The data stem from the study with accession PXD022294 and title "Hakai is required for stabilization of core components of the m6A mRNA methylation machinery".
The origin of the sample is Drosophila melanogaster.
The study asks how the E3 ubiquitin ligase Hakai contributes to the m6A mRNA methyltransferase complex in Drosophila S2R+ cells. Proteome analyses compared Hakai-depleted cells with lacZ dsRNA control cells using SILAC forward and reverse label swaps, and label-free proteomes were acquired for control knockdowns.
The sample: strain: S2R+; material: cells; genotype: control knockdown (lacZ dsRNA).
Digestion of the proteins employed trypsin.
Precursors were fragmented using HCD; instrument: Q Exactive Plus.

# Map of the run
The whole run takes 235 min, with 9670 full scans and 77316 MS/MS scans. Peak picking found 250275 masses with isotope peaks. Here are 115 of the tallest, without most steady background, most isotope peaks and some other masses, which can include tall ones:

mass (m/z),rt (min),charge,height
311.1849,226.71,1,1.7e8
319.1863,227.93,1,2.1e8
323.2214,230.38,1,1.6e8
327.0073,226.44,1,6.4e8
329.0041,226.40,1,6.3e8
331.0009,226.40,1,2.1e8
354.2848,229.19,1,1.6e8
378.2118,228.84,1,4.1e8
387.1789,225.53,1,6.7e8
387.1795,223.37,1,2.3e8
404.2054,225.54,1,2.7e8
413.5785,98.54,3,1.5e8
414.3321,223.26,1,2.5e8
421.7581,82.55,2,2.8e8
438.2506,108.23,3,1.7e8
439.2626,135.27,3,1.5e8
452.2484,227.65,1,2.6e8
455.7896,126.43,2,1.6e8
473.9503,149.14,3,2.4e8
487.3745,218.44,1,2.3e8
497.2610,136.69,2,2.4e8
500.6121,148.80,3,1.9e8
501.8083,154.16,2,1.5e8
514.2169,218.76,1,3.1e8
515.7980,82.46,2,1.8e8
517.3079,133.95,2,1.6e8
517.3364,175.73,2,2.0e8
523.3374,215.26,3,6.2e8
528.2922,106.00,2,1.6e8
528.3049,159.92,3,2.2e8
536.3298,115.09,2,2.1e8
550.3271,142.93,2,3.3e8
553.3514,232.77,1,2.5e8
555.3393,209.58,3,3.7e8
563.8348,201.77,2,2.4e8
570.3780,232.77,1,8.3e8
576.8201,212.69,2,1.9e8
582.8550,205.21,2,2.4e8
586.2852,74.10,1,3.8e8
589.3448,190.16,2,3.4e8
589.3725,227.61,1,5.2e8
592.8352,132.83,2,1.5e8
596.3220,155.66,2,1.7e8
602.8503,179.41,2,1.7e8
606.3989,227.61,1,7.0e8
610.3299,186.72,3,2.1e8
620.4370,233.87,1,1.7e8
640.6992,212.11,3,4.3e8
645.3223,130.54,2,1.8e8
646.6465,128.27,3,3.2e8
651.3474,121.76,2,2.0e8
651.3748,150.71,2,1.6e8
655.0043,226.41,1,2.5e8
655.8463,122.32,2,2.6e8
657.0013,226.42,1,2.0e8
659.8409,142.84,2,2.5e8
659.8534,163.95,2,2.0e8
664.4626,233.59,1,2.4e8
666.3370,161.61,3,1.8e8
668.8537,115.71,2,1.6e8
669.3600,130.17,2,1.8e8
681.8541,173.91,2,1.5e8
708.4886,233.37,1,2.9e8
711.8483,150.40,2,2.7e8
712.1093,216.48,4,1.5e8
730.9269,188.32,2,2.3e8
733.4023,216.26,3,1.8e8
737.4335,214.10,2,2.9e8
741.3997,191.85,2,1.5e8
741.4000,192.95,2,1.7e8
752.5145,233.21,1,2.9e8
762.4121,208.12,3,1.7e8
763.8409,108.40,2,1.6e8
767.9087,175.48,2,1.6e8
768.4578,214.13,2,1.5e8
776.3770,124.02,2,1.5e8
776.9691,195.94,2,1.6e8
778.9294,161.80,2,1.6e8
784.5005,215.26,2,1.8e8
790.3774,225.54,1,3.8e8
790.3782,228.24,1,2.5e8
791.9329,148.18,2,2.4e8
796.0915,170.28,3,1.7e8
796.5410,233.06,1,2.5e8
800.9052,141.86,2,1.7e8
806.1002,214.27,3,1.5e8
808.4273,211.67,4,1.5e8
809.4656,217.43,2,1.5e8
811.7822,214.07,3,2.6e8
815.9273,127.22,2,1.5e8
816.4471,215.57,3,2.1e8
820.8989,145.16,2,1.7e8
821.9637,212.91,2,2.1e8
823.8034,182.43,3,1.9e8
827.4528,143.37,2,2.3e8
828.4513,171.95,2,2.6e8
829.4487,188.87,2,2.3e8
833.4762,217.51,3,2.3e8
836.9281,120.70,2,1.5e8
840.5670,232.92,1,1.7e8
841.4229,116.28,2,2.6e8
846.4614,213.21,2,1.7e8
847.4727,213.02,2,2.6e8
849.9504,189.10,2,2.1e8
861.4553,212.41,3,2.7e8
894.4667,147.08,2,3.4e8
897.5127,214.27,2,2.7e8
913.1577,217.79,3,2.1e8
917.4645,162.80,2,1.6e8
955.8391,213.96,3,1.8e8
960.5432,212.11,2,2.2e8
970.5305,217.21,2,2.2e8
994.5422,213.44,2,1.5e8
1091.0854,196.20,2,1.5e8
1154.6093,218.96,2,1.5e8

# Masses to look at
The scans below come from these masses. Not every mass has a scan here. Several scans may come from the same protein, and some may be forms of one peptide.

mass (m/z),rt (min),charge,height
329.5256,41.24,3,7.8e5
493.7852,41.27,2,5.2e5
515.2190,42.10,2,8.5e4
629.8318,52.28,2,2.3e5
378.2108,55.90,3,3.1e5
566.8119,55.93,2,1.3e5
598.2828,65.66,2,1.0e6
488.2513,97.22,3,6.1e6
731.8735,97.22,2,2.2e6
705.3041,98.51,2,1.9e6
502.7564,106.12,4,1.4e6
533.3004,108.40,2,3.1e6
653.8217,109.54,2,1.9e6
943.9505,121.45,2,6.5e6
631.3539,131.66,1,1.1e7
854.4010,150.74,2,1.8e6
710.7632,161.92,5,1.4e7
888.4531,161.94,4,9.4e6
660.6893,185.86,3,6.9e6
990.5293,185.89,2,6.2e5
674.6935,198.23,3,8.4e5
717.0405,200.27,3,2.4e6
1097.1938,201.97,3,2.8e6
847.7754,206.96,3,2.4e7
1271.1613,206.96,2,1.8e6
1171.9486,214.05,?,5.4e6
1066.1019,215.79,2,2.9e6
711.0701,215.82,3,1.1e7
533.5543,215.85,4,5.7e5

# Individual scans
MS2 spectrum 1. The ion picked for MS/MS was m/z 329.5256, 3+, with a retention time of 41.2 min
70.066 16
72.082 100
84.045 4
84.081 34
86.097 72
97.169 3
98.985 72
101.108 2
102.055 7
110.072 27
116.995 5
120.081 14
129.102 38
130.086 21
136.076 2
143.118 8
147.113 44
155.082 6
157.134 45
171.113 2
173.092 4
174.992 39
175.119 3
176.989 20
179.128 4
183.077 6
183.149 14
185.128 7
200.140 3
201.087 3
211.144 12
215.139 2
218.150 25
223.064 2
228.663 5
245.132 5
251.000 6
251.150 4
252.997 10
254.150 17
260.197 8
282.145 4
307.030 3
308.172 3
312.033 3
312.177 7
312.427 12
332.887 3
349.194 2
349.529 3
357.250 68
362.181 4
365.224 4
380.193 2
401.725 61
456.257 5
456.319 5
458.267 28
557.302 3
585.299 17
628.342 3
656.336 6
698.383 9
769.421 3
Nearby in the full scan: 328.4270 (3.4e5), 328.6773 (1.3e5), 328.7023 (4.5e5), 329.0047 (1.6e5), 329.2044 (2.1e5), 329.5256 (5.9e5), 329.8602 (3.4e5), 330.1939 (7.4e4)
Peak annotations: 147.113 y1 | 218.150 y2 | 401.725 y7++ | 458.267 y8++ | 185.128 b2 | 769.421 b7 | 129.102 y1-H2O | 130.086 y1-NH3 | 200.140 y2-H2O | 312.177 b6-NH3++ | 157.134 a2 | 456.257 int(GRLE) | 84.045 E-H2O immonium | 84.081 K-NH3 immonium | 86.097 L/I immonium | 101.108 K immonium | 102.055 E immonium
Candidate: ALGRLEEAK (0.95)
Protein: UDP-N-acetylglucosamine--peptide N-acetylglucosaminyltransferase 110 kDa subunit (sxc, Q7KJA9)

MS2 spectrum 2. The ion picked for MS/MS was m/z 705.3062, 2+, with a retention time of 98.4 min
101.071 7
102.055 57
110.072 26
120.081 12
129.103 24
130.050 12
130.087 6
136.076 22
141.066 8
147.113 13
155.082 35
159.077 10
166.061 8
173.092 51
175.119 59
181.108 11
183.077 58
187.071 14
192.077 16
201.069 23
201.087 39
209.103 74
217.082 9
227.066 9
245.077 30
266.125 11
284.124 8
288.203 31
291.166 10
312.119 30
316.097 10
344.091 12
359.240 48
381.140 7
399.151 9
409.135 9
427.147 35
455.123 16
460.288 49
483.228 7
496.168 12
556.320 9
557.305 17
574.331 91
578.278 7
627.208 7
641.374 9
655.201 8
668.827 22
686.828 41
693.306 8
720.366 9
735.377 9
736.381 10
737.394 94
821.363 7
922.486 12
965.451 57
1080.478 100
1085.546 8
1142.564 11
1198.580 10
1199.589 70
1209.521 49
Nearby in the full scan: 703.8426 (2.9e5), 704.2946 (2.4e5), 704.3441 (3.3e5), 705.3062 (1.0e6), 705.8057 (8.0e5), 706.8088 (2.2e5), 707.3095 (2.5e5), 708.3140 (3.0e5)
Peak annotations: 175.119 y1 | 288.203 y2 | 359.240 y3 | 460.288 y4 | 574.331 y5 | 737.394 y6 | 965.451 y7 | 483.228 y7++ | 1080.478 y8 | 1209.521 y9 | 201.087 b2 | 556.320 y5-H2O | 557.305 y5-NH3 | 720.366 y6-NH3 | 183.077 b2-H2O | 312.119 b3-H2O | 427.147 b4-H2O | 655.201 b5-H2O | 102.055 a1 | 173.092 a2 | 217.082 int(ED-CO) | 227.066 int(ED-H2O) | 245.077 int(ED) | 316.097 int(DC(+125.05)-CO) | 344.091 int(DC(+125.05)) | 136.076 Y immonium
Candidate: EAEDC(+125.05)YNTALR (0.99)
Protein: UDP-N-acetylglucosamine--peptide N-acetylglucosaminyltransferase 110 kDa subunit (sxc, Q7KJA9)

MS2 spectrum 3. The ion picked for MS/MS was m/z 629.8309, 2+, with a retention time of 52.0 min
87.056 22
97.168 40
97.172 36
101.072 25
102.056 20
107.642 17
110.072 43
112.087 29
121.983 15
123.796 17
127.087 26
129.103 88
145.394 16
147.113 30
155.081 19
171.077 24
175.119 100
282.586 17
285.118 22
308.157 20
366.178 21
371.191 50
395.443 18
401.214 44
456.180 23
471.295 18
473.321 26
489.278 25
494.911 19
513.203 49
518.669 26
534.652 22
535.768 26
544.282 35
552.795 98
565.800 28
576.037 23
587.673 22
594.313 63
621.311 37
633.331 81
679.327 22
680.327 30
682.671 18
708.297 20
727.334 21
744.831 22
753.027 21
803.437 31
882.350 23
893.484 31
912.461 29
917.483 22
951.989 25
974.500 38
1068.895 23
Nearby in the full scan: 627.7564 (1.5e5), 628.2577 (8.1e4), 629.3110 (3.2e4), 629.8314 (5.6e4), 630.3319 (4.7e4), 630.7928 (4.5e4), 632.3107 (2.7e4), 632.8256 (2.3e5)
Peak annotations: none
Candidate: unidentified

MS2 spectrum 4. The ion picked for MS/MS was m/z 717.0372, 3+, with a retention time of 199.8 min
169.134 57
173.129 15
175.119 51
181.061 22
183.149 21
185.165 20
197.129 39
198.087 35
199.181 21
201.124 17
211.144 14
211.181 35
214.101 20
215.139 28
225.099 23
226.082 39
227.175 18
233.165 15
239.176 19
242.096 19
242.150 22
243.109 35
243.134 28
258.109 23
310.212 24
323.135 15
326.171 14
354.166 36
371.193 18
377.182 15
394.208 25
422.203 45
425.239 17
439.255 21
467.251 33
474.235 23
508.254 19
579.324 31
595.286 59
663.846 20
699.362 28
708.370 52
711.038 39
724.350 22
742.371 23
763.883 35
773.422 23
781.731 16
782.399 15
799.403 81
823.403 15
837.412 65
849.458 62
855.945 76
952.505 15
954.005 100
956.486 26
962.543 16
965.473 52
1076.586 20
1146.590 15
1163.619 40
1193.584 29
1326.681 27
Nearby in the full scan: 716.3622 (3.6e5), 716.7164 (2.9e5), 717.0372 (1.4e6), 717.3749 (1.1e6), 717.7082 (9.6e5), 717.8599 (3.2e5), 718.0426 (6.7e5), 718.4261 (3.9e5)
Peak annotations: 175.119 y1 | 579.324 y4 | 849.458 y7 | 962.543 y8 | 1076.586 y9 | 1163.619 y10 | 1326.681 y11 | 663.846 y11++ | 699.362 y12++ | 763.883 y13++ | 799.403 y14++ | 855.945 y15++ | 954.005 y17++ | 243.109 b2 | 1146.590 y10-NH3 | 225.099 b2-H2O | 226.082 b2-NH3 | 323.135 b3-NH3 | 422.203 b4-NH3 | 711.038 prec-H2O+++ | 169.134 int(PV-CO) | 197.129 int(PV) | 310.212 int(PVL)
Candidate: QNPVLAEAYSNLGNVFKER (0.99)
Protein: UDP-N-acetylglucosamine--peptide N-acetylglucosaminyltransferase 110 kDa subunit (sxc, Q7KJA9)

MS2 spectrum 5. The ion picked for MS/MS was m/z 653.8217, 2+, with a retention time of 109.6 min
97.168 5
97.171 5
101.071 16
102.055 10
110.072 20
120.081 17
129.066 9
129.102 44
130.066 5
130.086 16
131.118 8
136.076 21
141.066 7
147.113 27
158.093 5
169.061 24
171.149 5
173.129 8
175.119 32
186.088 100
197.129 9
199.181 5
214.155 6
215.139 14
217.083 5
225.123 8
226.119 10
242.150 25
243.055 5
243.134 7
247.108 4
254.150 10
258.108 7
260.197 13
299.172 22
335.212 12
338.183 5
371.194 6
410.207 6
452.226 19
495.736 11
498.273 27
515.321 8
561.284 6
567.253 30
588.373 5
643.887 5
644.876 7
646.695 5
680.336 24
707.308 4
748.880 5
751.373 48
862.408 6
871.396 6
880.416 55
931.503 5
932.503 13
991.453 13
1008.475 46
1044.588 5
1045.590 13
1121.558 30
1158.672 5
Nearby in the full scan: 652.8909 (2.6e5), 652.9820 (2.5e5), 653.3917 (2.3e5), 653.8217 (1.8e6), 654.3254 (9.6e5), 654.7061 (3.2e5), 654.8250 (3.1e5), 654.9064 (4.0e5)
Peak annotations: 175.119 y1 | 338.183 y2 | 452.226 y3 | 567.253 y4 | 680.336 y5 | 751.373 y6 | 880.416 y7 | 1008.475 y8 | 1121.558 y9 | 561.284 y9++ | 186.088 b2 | 299.172 b3 | 862.408 y7-H2O | 991.453 y8-NH3 | 495.736 y8-H2O++ | 169.061 b2-NH3 | 410.207 b4-NH3 | 158.093 a2 | 214.155 int(QL-CO) | 242.150 int(QL) | 258.108 int(QE) | 371.194 int(LQE) | 101.071 Q immonium | 102.055 E immonium | 136.076 Y immonium
Candidate: GQLQEALDNYR (0.99)
Protein: UDP-N-acetylglucosamine--peptide N-acetylglucosaminyltransferase 110 kDa subunit (sxc, Q7KJA9)

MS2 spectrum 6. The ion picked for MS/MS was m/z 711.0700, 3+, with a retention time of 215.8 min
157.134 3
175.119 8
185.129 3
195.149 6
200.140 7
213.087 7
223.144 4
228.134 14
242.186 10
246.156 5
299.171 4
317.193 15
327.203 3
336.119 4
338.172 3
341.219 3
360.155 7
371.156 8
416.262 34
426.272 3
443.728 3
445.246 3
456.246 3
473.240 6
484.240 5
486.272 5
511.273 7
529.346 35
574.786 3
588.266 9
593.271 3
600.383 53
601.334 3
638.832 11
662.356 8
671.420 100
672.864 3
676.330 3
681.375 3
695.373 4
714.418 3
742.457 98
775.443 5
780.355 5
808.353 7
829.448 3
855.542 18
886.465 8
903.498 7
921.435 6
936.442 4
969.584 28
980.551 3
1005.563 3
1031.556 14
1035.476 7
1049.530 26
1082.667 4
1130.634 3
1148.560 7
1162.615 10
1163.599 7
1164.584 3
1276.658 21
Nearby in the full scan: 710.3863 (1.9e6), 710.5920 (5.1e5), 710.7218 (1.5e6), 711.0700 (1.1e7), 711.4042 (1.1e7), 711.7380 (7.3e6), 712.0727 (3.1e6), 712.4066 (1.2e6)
Peak annotations: 175.119 y1 | 246.156 y2 | 317.193 y3 | 416.262 y4 | 529.346 y5 | 600.383 y6 | 671.420 y7 | 742.457 y8 | 855.542 y9 | 969.584 y10 | 1082.667 y11 | 242.186 b2 | 601.334 b5 | 714.418 b6 | 829.448 b7 | 886.465 b8 | 1049.530 b9 | 1162.615 b10 | 1276.658 b11 | 638.832 b11++ | 695.373 b12++ | 157.134 int(LA-CO) | 185.129 int(LA) | 200.140 int(IN-CO) | 213.087 int(PD) | 228.134 int(IN) | 299.171 int(NLA) | 327.203 int(LAAA) | 336.119 int(DGY) | 341.219 int(INL) | 360.155 int(PDF) | 473.240 int(PDFI) | 588.266 int(PDFID)
Candidate: LKPDFIDGYINLAAALVAAR (0.99)
Protein: UDP-N-acetylglucosamine--peptide N-acetylglucosaminyltransferase 110 kDa subunit (sxc, Q7KJA9)

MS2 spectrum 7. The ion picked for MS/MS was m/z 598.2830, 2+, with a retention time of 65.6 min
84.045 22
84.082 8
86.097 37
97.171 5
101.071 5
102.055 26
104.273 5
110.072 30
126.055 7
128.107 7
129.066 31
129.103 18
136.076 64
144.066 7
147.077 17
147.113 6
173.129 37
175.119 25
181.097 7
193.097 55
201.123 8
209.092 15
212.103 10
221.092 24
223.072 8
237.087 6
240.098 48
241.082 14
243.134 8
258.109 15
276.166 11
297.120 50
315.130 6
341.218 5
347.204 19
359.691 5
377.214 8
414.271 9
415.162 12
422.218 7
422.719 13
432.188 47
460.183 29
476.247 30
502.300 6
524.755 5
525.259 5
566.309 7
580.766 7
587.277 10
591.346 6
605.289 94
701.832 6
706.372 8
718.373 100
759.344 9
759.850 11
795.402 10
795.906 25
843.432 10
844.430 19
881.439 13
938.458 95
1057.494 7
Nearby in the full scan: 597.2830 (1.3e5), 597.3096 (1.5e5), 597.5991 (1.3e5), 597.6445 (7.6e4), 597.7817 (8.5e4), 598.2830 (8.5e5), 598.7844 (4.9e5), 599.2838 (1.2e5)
Peak annotations: 175.119 y1 | 276.166 y2 | 347.204 y3 | 476.247 y4 | 605.289 y5 | 718.373 y6 | 359.691 y6++ | 881.439 y7 | 938.458 y8 | 258.109 b2 | 315.130 b3 | 587.277 y5-H2O | 524.755 y9-H2O++ | 240.098 b2-H2O | 241.082 b2-NH3 | 297.120 b3-H2O | 460.183 b4-H2O | 102.055 a1 | 193.097 int(GY-CO) | 221.092 int(GY) | 243.134 int(IE) | 84.045 E-H2O immonium | 86.097 L/I immonium | 101.071 Q immonium | 136.076 Y immonium | 525.259 y9-H2O++ iso1
Candidate: EQGYIEEATR (0.99)
Protein: UDP-N-acetylglucosamine--peptide N-acetylglucosaminyltransferase 110 kDa subunit (sxc, Q7KJA9)

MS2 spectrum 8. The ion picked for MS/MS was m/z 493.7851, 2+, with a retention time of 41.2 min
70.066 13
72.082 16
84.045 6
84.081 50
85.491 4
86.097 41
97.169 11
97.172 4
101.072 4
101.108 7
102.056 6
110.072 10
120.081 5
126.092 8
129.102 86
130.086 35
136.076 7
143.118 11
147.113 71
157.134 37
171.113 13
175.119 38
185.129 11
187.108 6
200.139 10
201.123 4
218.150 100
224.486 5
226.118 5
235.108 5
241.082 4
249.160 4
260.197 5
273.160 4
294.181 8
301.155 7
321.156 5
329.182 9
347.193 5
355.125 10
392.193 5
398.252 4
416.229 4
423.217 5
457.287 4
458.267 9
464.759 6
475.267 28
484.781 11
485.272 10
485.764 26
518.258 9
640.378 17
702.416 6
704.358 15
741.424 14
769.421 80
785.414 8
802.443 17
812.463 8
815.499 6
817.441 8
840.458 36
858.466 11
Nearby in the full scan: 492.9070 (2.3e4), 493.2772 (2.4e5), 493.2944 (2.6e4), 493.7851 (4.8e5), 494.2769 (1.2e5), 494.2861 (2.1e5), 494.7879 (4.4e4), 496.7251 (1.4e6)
Same neutral mass as scan 1, in a different charge state and at about the same time. Recurring here: that scan's b2, b7, y1, y2 and y8++.
Peak annotations: 147.113 y1 | 218.150 y2 | 347.193 y3 | 802.443 y7 | 458.267 y8++ | 185.129 b2 | 398.252 b4 | 640.378 b6 | 769.421 b7 | 840.458 b8 | 129.102 y1-H2O | 130.086 y1-NH3 | 200.139 y2-H2O | 201.123 y2-NH3 | 329.182 y3-H2O | 785.414 y7-NH3 | 157.134 a2 | 741.424 a7 | 812.463 a8 | 484.781 prec-H2O++ | 485.272 prec-NH3++ | 143.118 int(LG-CO) | 171.113 int(LG) | 84.045 E-H2O immonium | 84.081 K-NH3 immonium | 86.097 L/I immonium | 101.108 K immonium | 102.056 E immonium
Candidate: ALGRLEEAK (0.99)
Protein: UDP-N-acetylglucosamine--peptide N-acetylglucosaminyltransferase 110 kDa subunit (sxc, Q7KJA9)

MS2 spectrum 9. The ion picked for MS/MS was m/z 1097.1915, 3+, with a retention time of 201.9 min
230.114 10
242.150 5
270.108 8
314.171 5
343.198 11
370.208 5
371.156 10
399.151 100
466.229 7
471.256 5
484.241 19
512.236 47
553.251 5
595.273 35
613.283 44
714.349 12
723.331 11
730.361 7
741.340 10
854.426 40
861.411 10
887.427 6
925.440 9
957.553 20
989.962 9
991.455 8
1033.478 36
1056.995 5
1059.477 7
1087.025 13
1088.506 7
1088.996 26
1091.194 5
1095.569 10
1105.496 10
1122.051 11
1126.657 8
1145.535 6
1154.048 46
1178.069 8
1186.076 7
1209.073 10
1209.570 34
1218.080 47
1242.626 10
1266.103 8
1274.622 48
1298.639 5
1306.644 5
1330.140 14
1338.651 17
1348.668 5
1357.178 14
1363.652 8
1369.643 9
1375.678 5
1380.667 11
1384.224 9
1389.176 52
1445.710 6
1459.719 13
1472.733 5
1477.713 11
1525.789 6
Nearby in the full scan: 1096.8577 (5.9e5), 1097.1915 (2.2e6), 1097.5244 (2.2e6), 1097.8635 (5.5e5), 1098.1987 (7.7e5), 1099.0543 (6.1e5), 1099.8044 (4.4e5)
Peak annotations: none
Candidate: no peptide assigned

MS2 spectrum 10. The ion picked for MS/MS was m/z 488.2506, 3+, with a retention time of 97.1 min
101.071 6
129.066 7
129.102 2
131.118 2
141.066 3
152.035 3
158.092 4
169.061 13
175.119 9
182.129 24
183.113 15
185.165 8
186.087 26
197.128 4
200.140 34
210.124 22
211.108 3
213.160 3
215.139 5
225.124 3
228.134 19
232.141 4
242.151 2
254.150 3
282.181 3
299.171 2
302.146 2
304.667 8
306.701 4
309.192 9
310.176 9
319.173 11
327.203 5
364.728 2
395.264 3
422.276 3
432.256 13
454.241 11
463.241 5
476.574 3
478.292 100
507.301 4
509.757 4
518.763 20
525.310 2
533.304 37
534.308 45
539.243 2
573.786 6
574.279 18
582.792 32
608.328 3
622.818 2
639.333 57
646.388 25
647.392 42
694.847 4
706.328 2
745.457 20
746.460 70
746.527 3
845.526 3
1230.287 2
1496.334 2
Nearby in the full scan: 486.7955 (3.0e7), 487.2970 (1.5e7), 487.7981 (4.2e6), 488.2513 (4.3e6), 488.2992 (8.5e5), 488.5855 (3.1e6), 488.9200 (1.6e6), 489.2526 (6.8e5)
Compared with scan 5, this peptide measures about 156.10 Da heavier. Shared peaks include that scan's b2, b3 and y1. Shifted by that mass, divided by the ion's charge: that scan's y3 to 608.328 (y4 here), y9++ to 639.333 (y10++ here).
Peak annotations: 175.119 y1 | 608.328 y4 | 304.667 y4++ | 454.241 y7++ | 518.763 y8++ | 582.792 y9++ | 639.333 y10++ | 186.087 b2 | 299.171 b3 | 706.328 y5-NH3 | 509.757 y8-H2O++ | 573.786 y9-H2O++ | 574.279 y9-NH3++ | 694.847 y11-NH3++ | 169.061 b2-NH3 | 539.243 b5-NH3 | 158.092 a2 | 101.071 Q immonium
Candidate: GQLQEALDNYRR (0.99)
Protein: UDP-N-acetylglucosamine--peptide N-acetylglucosaminyltransferase 110 kDa subunit (sxc, Q7KJA9)
Probable co-eluting peptide: QVVITLSGR, 2+, precursor 486.80. Ions: 228.134 b2 | 232.141 y2 | 319.173 y3 | 327.203 b3 | 432.256 y4 | 533.304 y5 | 646.388 y6 | 745.457 y7

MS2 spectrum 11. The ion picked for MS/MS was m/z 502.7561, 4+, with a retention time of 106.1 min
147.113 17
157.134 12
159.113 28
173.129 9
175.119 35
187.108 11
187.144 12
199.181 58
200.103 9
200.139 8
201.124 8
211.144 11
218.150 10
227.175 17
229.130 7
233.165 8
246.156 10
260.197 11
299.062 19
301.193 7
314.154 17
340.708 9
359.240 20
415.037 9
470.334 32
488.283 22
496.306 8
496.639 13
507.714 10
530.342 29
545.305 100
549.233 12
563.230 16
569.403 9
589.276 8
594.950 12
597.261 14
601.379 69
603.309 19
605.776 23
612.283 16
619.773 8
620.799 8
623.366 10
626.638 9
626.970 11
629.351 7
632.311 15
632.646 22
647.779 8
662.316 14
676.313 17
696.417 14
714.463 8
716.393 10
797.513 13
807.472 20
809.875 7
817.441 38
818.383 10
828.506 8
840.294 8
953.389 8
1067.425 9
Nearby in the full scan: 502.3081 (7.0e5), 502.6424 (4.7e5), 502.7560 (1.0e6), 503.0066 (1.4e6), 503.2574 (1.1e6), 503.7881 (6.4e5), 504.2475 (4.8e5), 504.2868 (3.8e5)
Peak annotations: 175.119 y1 | 530.342 y4 | 601.379 y5 | 301.193 y5++ | 714.463 y6 | 828.506 y7 | 629.351 y11++ | 632.311 y16+++ | 647.779 b11++ | 200.139 y3-NH3++ | 314.154 a2 | 632.646 y16+++ iso1
Candidate: LC(+125.05)SNHADSLNNLANIKR (0.99)
Protein: UDP-N-acetylglucosamine--peptide N-acetylglucosaminyltransferase 110 kDa subunit (sxc, Q7KJA9)

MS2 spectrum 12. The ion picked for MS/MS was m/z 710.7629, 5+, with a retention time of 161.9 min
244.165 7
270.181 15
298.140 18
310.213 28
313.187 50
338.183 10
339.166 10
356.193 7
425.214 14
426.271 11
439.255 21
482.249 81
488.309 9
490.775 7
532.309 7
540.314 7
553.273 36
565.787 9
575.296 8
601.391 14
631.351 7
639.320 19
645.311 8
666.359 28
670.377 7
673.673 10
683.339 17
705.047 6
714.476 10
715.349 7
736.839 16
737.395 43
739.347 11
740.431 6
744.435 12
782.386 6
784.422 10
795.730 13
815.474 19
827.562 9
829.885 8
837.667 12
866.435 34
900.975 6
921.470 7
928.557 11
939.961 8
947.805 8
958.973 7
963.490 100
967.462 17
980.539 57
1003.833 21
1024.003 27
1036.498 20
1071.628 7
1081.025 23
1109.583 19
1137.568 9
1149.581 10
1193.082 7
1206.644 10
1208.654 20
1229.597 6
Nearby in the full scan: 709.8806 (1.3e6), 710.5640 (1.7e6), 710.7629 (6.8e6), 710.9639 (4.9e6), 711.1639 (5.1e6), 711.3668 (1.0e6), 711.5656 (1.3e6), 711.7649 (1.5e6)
Peak annotations: 338.183 y2 | 425.214 y3 | 553.273 y4 | 666.359 y5 | 737.395 y6 | 866.435 y7 | 963.490 y8 | 482.249 y8++ | 947.805 y26+++ | 1003.833 y28+++ | 313.187 b3 | 426.271 b4 | 540.314 b5 | 298.140 int(PEA) | 356.193 int(QIN)
Candidate: AIQINPAFADAHSNLASIHKDSGNIPEAIQSYR via the M+1 peak (0.80); or AIQINPAFADAHSNLASIHKDSGN(+0.98)IPEAIQSYR (0.05)
The extra dalton could be deamidation or an isotope peak.
Protein: UDP-N-acetylglucosamine--peptide N-acetylglucosaminyltransferase 110 kDa subunit (sxc, Q7KJA9)

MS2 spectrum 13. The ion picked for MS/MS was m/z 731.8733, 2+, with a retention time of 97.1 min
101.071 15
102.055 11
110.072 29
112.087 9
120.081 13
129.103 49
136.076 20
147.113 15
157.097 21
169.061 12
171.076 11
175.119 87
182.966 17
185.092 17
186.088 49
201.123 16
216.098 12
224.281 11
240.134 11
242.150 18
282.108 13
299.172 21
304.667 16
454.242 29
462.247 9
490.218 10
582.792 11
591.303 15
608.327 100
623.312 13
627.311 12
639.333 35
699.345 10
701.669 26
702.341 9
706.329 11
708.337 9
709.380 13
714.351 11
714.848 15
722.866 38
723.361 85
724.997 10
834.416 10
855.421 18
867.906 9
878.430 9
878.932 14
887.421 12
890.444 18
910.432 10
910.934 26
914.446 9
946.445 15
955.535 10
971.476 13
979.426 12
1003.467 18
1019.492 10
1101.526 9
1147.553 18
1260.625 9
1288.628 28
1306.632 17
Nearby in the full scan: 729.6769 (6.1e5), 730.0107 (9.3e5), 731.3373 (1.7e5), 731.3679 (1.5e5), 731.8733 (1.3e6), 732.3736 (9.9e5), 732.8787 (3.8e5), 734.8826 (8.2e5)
The same neutral mass as scan 10, at another charge and at about the same time. The peaks in common include that scan's b2, b3, y1, y4, y7++, y9++ and y10++.
Peak annotations: 175.119 y1 | 608.327 y4 | 454.242 y7++ | 582.792 y9++ | 639.333 y10++ | 186.088 b2 | 299.172 b3 | 627.311 b6 | 855.421 b8 | 1288.628 b11 | 591.303 y4-NH3 | 706.329 y5-NH3 | 890.444 y7-NH3 | 1019.492 y8-NH3 | 1147.553 y9-NH3 | 1260.625 y10-NH3 | 169.061 b2-NH3 | 722.866 prec-H2O++ | 242.150 int(QL) | 101.071 Q immonium | 102.055 E immonium | 112.087 R-NH3 immonium | 136.076 Y immonium
Candidate: GQLQEALDNYRR (0.99)
Protein: UDP-N-acetylglucosamine--peptide N-acetylglucosaminyltransferase 110 kDa subunit (sxc, Q7KJA9)

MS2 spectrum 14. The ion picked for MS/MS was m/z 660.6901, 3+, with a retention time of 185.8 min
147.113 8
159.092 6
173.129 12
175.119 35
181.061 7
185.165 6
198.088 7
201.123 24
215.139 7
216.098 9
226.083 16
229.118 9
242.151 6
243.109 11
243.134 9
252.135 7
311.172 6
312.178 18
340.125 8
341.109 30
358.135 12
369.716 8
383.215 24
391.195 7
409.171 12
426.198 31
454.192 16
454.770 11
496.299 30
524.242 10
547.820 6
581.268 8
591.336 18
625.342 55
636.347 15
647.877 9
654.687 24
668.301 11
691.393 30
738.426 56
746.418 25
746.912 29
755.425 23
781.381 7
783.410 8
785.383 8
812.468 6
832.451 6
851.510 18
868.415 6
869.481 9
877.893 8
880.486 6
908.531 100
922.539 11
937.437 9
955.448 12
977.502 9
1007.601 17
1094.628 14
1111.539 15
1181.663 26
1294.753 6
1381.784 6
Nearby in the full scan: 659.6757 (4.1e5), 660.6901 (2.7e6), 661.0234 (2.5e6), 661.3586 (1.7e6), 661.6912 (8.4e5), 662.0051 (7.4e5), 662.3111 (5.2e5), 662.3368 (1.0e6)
Peak annotations: 175.119 y1 | 312.178 y2 | 383.215 y3 | 496.299 y4 | 625.342 y5 | 738.426 y6 | 369.716 y6++ | 851.510 y7 | 908.531 y8 | 454.770 y8++ | 1007.601 y9 | 1094.628 y10 | 547.820 y10++ | 1181.663 y11 | 591.336 y11++ | 1294.753 y12 | 647.877 y12++ | 1381.784 y13 | 691.393 y13++ | 755.425 y14++ | 869.481 y16++ | 243.109 b2 | 358.135 b3 | 746.418 y14-H2O++ | 746.912 y14-NH3++ | 226.083 b2-NH3 | 340.125 b3-H2O | 341.109 b3-NH3 | 454.192 b4-NH3 | 581.268 b5-H2O | 668.301 b6-H2O | 781.381 b7-H2O | 868.415 b8-H2O | 955.448 b9-H2O | 1111.539 b11-H2O | 654.687 prec-H2O+++ | 173.129 int(SL-CO) | 198.088 int(QS-H2O) | 201.123 int(SL) | 215.139 int(LE-CO) | 216.098 int(QS) | 229.118 int(DI) | 242.151 int(IQ) | 243.134 int(LE)
Candidate: QNDIQSLSSVGLLELAHR (0.99)
Protein: UDP-N-acetylglucosamine--peptide N-acetylglucosaminyltransferase 110 kDa subunit (sxc, Q7KJA9)

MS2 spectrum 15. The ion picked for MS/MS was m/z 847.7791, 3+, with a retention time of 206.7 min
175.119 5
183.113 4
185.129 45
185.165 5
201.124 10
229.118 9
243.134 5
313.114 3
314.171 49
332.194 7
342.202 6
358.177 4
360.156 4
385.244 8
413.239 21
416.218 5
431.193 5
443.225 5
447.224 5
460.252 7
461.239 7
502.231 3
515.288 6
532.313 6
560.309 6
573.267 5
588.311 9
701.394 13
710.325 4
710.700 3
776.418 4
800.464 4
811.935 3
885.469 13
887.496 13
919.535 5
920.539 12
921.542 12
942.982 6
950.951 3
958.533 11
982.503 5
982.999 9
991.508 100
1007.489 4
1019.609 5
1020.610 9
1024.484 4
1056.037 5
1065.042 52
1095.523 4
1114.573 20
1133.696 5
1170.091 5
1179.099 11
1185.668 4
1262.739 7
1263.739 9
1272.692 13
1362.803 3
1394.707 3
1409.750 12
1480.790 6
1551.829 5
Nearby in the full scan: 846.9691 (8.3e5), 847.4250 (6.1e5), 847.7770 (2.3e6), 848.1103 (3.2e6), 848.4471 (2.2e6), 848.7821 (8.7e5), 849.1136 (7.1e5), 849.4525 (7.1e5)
Peak annotations: 332.194 y3 | 460.252 y4 | 588.311 y5 | 701.394 y6 | 800.464 y7 | 887.496 y8 | 958.533 y9 | 1185.668 y11 | 1272.692 y12 | 1409.750 y13 | 1480.790 y14 | 1551.829 y15 | 776.418 y15++ | 811.935 y16++ | 885.469 y17++ | 942.982 y18++ | 991.508 y19++ | 1065.042 y20++ | 1114.573 y21++ | 1179.099 y22++ | 185.129 b2 | 314.171 b3 | 413.239 b4 | 560.309 b5 | 443.225 y4-NH3 | 982.503 y19-H2O++ | 982.999 y19-NH3++ | 1056.037 y20-H2O++ | 1170.091 y22-H2O++ | 385.244 a4 | 532.313 a5 | 201.124 int(EV-CO) | 229.118 int(EV) | 243.134 int(LE) | 342.202 int(LEV) | 360.156 int(FPD) | 431.193 int(PDFA) | 502.231 int(PDFAA) | 573.267 int(PDFAAA)
Candidate: ALEVFPDFAAAHSNLASVLQQQGK (0.90)
Protein: UDP-N-acetylglucosamine--peptide N-acetylglucosaminyltransferase 110 kDa subunit (sxc, Q7KJA9)

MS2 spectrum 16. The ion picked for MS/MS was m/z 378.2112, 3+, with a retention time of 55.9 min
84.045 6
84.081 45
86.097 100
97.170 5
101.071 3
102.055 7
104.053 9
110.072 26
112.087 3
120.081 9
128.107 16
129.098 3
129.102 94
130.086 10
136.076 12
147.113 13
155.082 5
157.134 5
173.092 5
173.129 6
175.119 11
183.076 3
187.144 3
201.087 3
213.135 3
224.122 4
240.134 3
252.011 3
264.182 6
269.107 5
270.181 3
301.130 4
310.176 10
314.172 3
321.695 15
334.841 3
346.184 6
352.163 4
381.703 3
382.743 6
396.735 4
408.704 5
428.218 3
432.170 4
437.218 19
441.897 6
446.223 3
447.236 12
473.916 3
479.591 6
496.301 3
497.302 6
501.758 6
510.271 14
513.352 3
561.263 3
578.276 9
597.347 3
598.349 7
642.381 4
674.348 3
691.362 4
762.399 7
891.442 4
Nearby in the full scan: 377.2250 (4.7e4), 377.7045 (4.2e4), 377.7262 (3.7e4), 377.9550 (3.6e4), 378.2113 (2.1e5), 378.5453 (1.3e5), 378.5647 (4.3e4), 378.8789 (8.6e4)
Peak annotations: 147.113 y1 | 310.176 y2 | 447.236 y3 | 224.122 y3++ | 578.276 y4 | 691.362 y5 | 346.184 y5++ | 762.399 y6 | 381.703 y6++ | 891.442 y7 | 446.223 y7++ | 510.271 y8++ | 129.102 y1-H2O | 130.086 y1-NH3 | 437.218 y7-H2O++ | 501.758 y8-NH3++ | 173.092 int(EA-CO) | 183.076 int(EA-H2O) | 201.087 int(EA) | 269.107 int(MH) | 301.130 int(HY) | 314.172 int(EAL) | 432.170 int(MHY) | 84.045 E-H2O immonium | 84.081 K-NH3 immonium | 86.097 L/I immonium | 102.055 E immonium | 104.053 M immonium | 110.072 H immonium | 136.076 Y immonium
Candidate: LKEALMHYK (0.99)
Protein: UDP-N-acetylglucosamine--peptide N-acetylglucosaminyltransferase 110 kDa subunit (sxc, Q7KJA9)

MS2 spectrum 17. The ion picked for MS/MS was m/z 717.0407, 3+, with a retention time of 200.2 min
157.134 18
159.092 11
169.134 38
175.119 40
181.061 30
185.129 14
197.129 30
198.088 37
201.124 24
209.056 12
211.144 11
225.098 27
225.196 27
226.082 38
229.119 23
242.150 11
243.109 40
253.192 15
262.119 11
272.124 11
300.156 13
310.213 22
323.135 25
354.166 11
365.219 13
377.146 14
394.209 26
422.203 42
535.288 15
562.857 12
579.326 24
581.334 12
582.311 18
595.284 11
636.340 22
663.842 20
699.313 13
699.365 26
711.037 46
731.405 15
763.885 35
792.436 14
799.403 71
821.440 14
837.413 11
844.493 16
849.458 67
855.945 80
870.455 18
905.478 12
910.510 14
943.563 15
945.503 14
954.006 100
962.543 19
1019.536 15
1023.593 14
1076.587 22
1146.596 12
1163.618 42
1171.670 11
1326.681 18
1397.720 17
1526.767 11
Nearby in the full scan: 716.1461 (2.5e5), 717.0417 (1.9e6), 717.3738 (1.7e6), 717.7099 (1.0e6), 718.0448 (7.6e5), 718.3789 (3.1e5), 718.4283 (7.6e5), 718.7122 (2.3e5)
The same precursor as scan 4 and at about the same time. The peaks in common include scan 4's y10, y11, y11++, y12++, y13++, y14++, y15++ and y17++.
Peak annotations: 175.119 y1 | 579.326 y4 | 792.436 y6 | 849.458 y7 | 962.543 y8 | 1076.587 y9 | 1163.618 y10 | 582.311 y10++ | 1326.681 y11 | 663.842 y11++ | 1397.720 y12 | 699.365 y12++ | 1526.767 y13 | 763.885 y13++ | 799.403 y14++ | 855.945 y15++ | 905.478 y16++ | 954.006 y17++ | 636.340 y17+++ | 243.109 b2 | 1146.596 y10-NH3 | 225.098 b2-H2O | 226.082 b2-NH3 | 323.135 b3-NH3 | 422.203 b4-NH3 | 535.288 b5-NH3 | 711.037 prec-H2O+++ | 157.134 int(LA-CO) | 169.134 int(PV-CO) | 185.129 int(LA) | 197.129 int(PV) | 272.124 int(AEA) | 310.213 int(PVL) | 581.334 int(PVLAEA)
Candidate: QNPVLAEAYSNLGNVFKER (0.99)
Protein: UDP-N-acetylglucosamine--peptide N-acetylglucosaminyltransferase 110 kDa subunit (sxc, Q7KJA9)

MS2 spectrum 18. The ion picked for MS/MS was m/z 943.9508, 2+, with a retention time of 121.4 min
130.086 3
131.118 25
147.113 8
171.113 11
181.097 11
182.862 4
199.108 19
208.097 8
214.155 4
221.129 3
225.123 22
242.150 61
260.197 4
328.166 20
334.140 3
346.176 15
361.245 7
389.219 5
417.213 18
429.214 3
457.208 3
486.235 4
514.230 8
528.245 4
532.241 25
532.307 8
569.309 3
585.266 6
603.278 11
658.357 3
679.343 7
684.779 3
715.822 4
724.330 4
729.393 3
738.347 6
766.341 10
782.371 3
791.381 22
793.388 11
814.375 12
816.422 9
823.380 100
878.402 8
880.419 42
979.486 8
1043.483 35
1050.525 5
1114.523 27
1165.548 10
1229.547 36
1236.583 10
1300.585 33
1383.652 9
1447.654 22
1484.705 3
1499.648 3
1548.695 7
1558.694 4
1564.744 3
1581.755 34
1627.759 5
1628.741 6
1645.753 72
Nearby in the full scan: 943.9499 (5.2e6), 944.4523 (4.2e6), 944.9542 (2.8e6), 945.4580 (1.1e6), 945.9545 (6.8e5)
Peak annotations: 147.113 y1 | 260.197 y2 | 361.245 y3 | 532.307 y5 | 679.343 y6 | 793.388 y7 | 880.419 y8 | 1043.483 y9 | 1114.523 y10 | 1229.547 y11 | 1300.585 y12 | 1447.654 y13 | 724.330 y13++ | 1548.695 y14 | 1645.753 y15 | 823.380 y15++ | 242.150 b2 | 658.357 b6 | 130.086 y1-NH3 | 729.393 y7-CH4SO | 816.422 y8-CH4SO | 979.486 y9-CH4SO | 1050.525 y10-CH4SO | 1165.548 y11-CH4SO | 1236.583 y12-CH4SO | 1383.652 y13-CH4SO | 715.822 y13-NH3++ | 1484.705 y14-CH4SO | 766.341 y14-NH3++ | 1581.755 y15-CH4SO | 791.381 y15-CH4SO++ | 814.375 y15-H2O++ | 878.402 y16-H2O++ | 225.123 b2-NH3 | 569.309 b5-H2O | 214.155 a2 | 171.113 int(PT-CO) | 181.097 int(PT-H2O) | 199.108 int(PT) | 328.166 int(PTF-H2O) | 334.140 int(FAD) | 346.176 int(PTF) | 417.213 int(PTFA) | 532.241 int(PTFAD) | 603.278 int(PTFADA)
Candidate: IQPTFADAYSNM(+15.99)GNTLK (0.99)
Protein: UDP-N-acetylglucosamine--peptide N-acetylglucosaminyltransferase 110 kDa subunit (sxc, Q7KJA9)

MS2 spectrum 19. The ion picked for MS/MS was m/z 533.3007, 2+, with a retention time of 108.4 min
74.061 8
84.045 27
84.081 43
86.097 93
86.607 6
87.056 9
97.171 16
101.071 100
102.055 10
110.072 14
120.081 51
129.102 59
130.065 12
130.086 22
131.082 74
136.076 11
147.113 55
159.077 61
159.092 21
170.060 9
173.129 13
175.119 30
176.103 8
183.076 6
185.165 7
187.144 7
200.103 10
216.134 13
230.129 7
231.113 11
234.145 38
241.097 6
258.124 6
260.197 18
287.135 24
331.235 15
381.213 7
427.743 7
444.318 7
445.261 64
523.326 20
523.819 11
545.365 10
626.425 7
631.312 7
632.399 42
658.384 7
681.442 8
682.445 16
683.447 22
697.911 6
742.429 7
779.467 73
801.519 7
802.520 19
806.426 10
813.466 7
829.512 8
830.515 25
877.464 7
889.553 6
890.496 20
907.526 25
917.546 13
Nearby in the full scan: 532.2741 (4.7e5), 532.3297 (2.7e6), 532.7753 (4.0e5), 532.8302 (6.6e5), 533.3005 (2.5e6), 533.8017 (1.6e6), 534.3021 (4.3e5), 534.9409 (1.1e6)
Peak annotations: 147.113 y1 | 260.197 y2 | 331.235 y3 | 444.318 y4 | 545.365 y5 | 632.399 y6 | 779.467 y7 | 907.526 y8 | 159.077 b2 | 287.135 b3 | 129.102 y1-H2O | 130.086 y1-NH3 | 890.496 y8-NH3 | 445.261 y8-H2O++ | 131.082 a2 | 200.103 int(AQ) | 74.061 T immonium | 84.045 Q-NH3 immonium | 84.081 K-NH3 immonium | 86.097 L/I immonium | 101.071 Q immonium | 120.081 F immonium
Candidate: SAQFSTLAIK (0.99)
Protein: UDP-N-acetylglucosamine--peptide N-acetylglucosaminyltransferase 110 kDa subunit (sxc, Q7KJA9)

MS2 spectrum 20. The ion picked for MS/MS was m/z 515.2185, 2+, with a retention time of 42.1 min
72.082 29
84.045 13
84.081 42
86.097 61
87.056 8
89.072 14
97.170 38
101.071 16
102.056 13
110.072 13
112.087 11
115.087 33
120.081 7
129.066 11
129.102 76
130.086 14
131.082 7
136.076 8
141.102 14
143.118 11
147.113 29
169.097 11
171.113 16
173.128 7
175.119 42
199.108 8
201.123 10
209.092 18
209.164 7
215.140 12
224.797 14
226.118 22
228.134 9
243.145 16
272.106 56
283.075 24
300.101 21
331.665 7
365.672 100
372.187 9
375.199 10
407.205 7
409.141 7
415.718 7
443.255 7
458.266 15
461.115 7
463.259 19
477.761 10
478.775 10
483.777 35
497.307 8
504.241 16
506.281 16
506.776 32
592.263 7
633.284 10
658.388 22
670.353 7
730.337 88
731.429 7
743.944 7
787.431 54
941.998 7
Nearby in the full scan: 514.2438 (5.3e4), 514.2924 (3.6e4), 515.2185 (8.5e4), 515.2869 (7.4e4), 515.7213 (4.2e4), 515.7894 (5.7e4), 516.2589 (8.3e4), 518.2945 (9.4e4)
Peak annotations: 175.119 y1 | 375.199 y3 | 504.241 y4 | 633.284 y5 | 730.337 y6 | 365.672 y6++ | 300.101 b2 | 272.106 a2 | 84.045 E-H2O immonium | 102.056 E immonium | 112.087 R-NH3 immonium
Candidate: AC(+125.05)PEEAER (0.99)
Protein: CCHC-type zinc finger nucleic acid binding protein (CNBP, Q8T8R1)

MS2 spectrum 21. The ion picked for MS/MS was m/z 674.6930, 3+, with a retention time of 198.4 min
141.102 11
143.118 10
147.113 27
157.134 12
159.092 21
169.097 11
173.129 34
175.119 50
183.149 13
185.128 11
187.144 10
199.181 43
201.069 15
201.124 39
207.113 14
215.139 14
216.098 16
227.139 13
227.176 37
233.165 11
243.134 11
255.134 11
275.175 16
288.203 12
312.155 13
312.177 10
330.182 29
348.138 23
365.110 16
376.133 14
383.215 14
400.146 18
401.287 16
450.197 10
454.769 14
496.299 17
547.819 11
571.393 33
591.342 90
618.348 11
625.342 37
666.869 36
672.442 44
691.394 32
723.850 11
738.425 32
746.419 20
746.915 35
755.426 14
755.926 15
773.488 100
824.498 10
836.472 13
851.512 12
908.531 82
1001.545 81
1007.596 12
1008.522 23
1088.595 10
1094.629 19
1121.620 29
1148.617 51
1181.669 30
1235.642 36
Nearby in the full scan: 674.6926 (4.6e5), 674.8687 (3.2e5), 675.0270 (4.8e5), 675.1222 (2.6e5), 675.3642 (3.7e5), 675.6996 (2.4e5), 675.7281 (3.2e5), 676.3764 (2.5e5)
Relative to scan 14, the neutral mass is about 42.01 Da heavier. Shared peaks include that scan's y8, y8++, y9, y10, y10++, y11, y13++ and y14++. Moved by the same mass: scan 14's b3 to 400.146.
Peak annotations: 175.119 y1 | 312.177 y2 | 383.215 y3 | 496.299 y4 | 625.342 y5 | 738.425 y6 | 851.512 y7 | 908.531 y8 | 454.769 y8++ | 1007.596 y9 | 1094.629 y10 | 547.819 y10++ | 1181.669 y11 | 691.394 y13++ | 755.426 y14++ | 400.146 b3 | 746.419 y14-H2O++ | 746.915 y14-NH3++ | 755.926 y14++ iso1
Candidate: (+42.01)-QNDIQSLSSVGLLELAHR (0.85)
Protein: UDP-N-acetylglucosamine--peptide N-acetylglucosaminyltransferase 110 kDa subunit (sxc, Q7KJA9)

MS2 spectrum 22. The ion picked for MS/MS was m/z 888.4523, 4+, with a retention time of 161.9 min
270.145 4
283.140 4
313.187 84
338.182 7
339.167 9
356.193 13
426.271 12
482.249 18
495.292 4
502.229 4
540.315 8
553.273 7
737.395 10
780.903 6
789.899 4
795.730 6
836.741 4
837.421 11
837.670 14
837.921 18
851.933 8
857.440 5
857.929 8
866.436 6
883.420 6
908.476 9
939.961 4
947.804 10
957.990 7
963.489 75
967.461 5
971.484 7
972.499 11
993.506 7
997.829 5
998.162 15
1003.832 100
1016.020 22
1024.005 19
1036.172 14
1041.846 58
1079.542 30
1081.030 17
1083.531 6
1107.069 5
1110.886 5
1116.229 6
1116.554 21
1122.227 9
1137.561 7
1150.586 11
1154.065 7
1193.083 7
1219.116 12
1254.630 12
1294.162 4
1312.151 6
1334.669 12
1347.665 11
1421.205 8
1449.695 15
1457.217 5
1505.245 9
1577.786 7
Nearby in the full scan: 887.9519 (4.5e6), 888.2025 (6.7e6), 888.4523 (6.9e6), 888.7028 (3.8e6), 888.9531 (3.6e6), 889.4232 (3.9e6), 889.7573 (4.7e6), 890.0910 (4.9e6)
Peak annotations: 338.182 y2 | 553.273 y4 | 737.395 y6 | 866.436 y7 | 963.489 y8 | 482.249 y8++ | 1334.669 y12 | 1449.695 y13 | 1577.786 y14 | 857.929 y15++ | 957.990 y17++ | 993.506 y18++ | 1107.069 y20++ | 1150.586 y21++ | 1219.116 y22++ | 1254.630 y23++ | 1312.151 y24++ | 1347.665 y25++ | 1421.205 y26++ | 947.804 y26+++ | 971.484 y27+++ | 1505.245 y28++ | 1003.832 y28+++ | 1041.846 y29+++ | 1079.542 y30+++ | 1122.227 y31+++ | 313.187 b3 | 426.271 b4 | 540.315 b5 | 283.140 int(NPA) | 356.193 int(QIN) | 502.229 int(PAFAD)
Candidate: AIQINPAFADAHSNLASIHKDSGNIPEAIQSYR via the M+2 peak (0.98)
Protein: UDP-N-acetylglucosamine--peptide N-acetylglucosaminyltransferase 110 kDa subunit (sxc, Q7KJA9)

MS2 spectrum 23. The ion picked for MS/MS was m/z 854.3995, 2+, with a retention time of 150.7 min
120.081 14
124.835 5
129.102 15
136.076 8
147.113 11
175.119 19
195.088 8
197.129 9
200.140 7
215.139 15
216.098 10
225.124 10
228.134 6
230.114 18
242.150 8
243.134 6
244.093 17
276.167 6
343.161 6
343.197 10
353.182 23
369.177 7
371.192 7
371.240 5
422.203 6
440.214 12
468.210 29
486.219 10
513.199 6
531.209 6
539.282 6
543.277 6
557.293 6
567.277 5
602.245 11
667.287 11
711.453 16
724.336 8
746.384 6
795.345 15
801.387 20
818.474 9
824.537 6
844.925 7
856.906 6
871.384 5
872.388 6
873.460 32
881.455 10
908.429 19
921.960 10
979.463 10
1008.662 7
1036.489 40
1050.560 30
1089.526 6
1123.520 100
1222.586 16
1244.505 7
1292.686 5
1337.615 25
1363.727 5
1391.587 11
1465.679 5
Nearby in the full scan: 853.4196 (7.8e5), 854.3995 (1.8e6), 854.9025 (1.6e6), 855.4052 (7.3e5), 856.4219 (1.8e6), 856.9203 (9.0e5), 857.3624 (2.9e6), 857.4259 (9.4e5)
Peak annotations: 175.119 y1 | 276.167 y2 | 667.287 y4 | 795.345 y5 | 908.429 y6 | 979.463 y7 | 1036.489 y8 | 1123.520 y9 | 1222.586 y10 | 1337.615 y11 | 1465.679 y12 | 243.134 b2 | 371.192 b3 | 486.219 b4 | 422.203 y3-NH3 | 724.336 y12-H2O++ | 225.124 b2-H2O | 353.182 b3-H2O | 468.210 b4-H2O | 567.277 b5-H2O | 215.139 a2 | 343.197 a3 | 216.098 int(SGA) | 242.150 int(LQ) | 244.093 int(QD) | 343.161 int(QDV) | 136.076 Y immonium
Candidate: ELQDVSGALQC(+125.05)YTR (0.90)
Protein: UDP-N-acetylglucosamine--peptide N-acetylglucosaminyltransferase 110 kDa subunit (sxc, Q7KJA9)

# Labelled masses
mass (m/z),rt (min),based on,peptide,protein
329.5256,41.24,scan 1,ALGRLEEAK,sxc
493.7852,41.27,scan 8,ALGRLEEAK,sxc
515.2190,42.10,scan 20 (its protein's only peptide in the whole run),AC(+125.05)PEEAER,CNBP (rests on one peptide)
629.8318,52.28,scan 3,unlabelled,-
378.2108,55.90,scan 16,LKEALMHYK,sxc
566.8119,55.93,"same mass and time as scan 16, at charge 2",LKEALMHYK,sxc
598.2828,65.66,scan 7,EQGYIEEATR,sxc
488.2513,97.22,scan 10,GQLQEALDNYRR,sxc
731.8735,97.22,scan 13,GQLQEALDNYRR,sxc
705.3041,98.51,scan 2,EAEDC(+125.05)YNTALR,sxc
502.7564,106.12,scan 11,LC(+125.05)SNHADSLNNLANIKR,sxc
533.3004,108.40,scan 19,SAQFSTLAIK,sxc
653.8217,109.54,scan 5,GQLQEALDNYR,sxc
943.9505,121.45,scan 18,IQPTFADAYSNM(+15.99)GNTLK,sxc
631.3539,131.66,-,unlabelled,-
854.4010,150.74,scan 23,ELQDVSGALQC(+125.05)YTR,sxc
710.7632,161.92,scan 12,AIQINPAFADAHSNLASIHKDSGNIPEAIQSYR via the M+1 peak (uncertain),sxc
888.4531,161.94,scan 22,AIQINPAFADAHSNLASIHKDSGNIPEAIQSYR via the M+2 peak,sxc
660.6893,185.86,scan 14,QNDIQSLSSVGLLELAHR,sxc
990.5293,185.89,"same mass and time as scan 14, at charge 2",QNDIQSLSSVGLLELAHR,sxc
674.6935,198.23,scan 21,(+42.01)-QNDIQSLSSVGLLELAHR,sxc
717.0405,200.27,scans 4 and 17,QNPVLAEAYSNLGNVFKER,sxc
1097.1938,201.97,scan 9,unlabelled,-
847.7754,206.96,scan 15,ALEVFPDFAAAHSNLASVLQQQGK,sxc
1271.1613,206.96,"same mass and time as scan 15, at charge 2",ALEVFPDFAAAHSNLASVLQQQGK,sxc
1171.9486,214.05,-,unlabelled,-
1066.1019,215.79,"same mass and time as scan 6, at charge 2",LKPDFIDGYINLAAALVAAR,sxc
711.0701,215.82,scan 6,LKPDFIDGYINLAAALVAAR,sxc
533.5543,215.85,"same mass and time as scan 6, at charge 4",LKPDFIDGYINLAAALVAAR,sxc

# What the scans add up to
- Scans 1, 2, 4, 5, 6, 7, 8, 10, 11, 12, 13, 14, 15, 16, 17, 18, 19, 21, 22 and 23: 15 peptides of UDP-N-acetylglucosamine--peptide N-acetylglucosaminyltransferase 110 kDa subunit (sxc, Q7KJA9). These scans cover residues 42-59, 103-143, 147-166, 198-206, 340-377, 382-414 and 419-482 of its 1059 residues.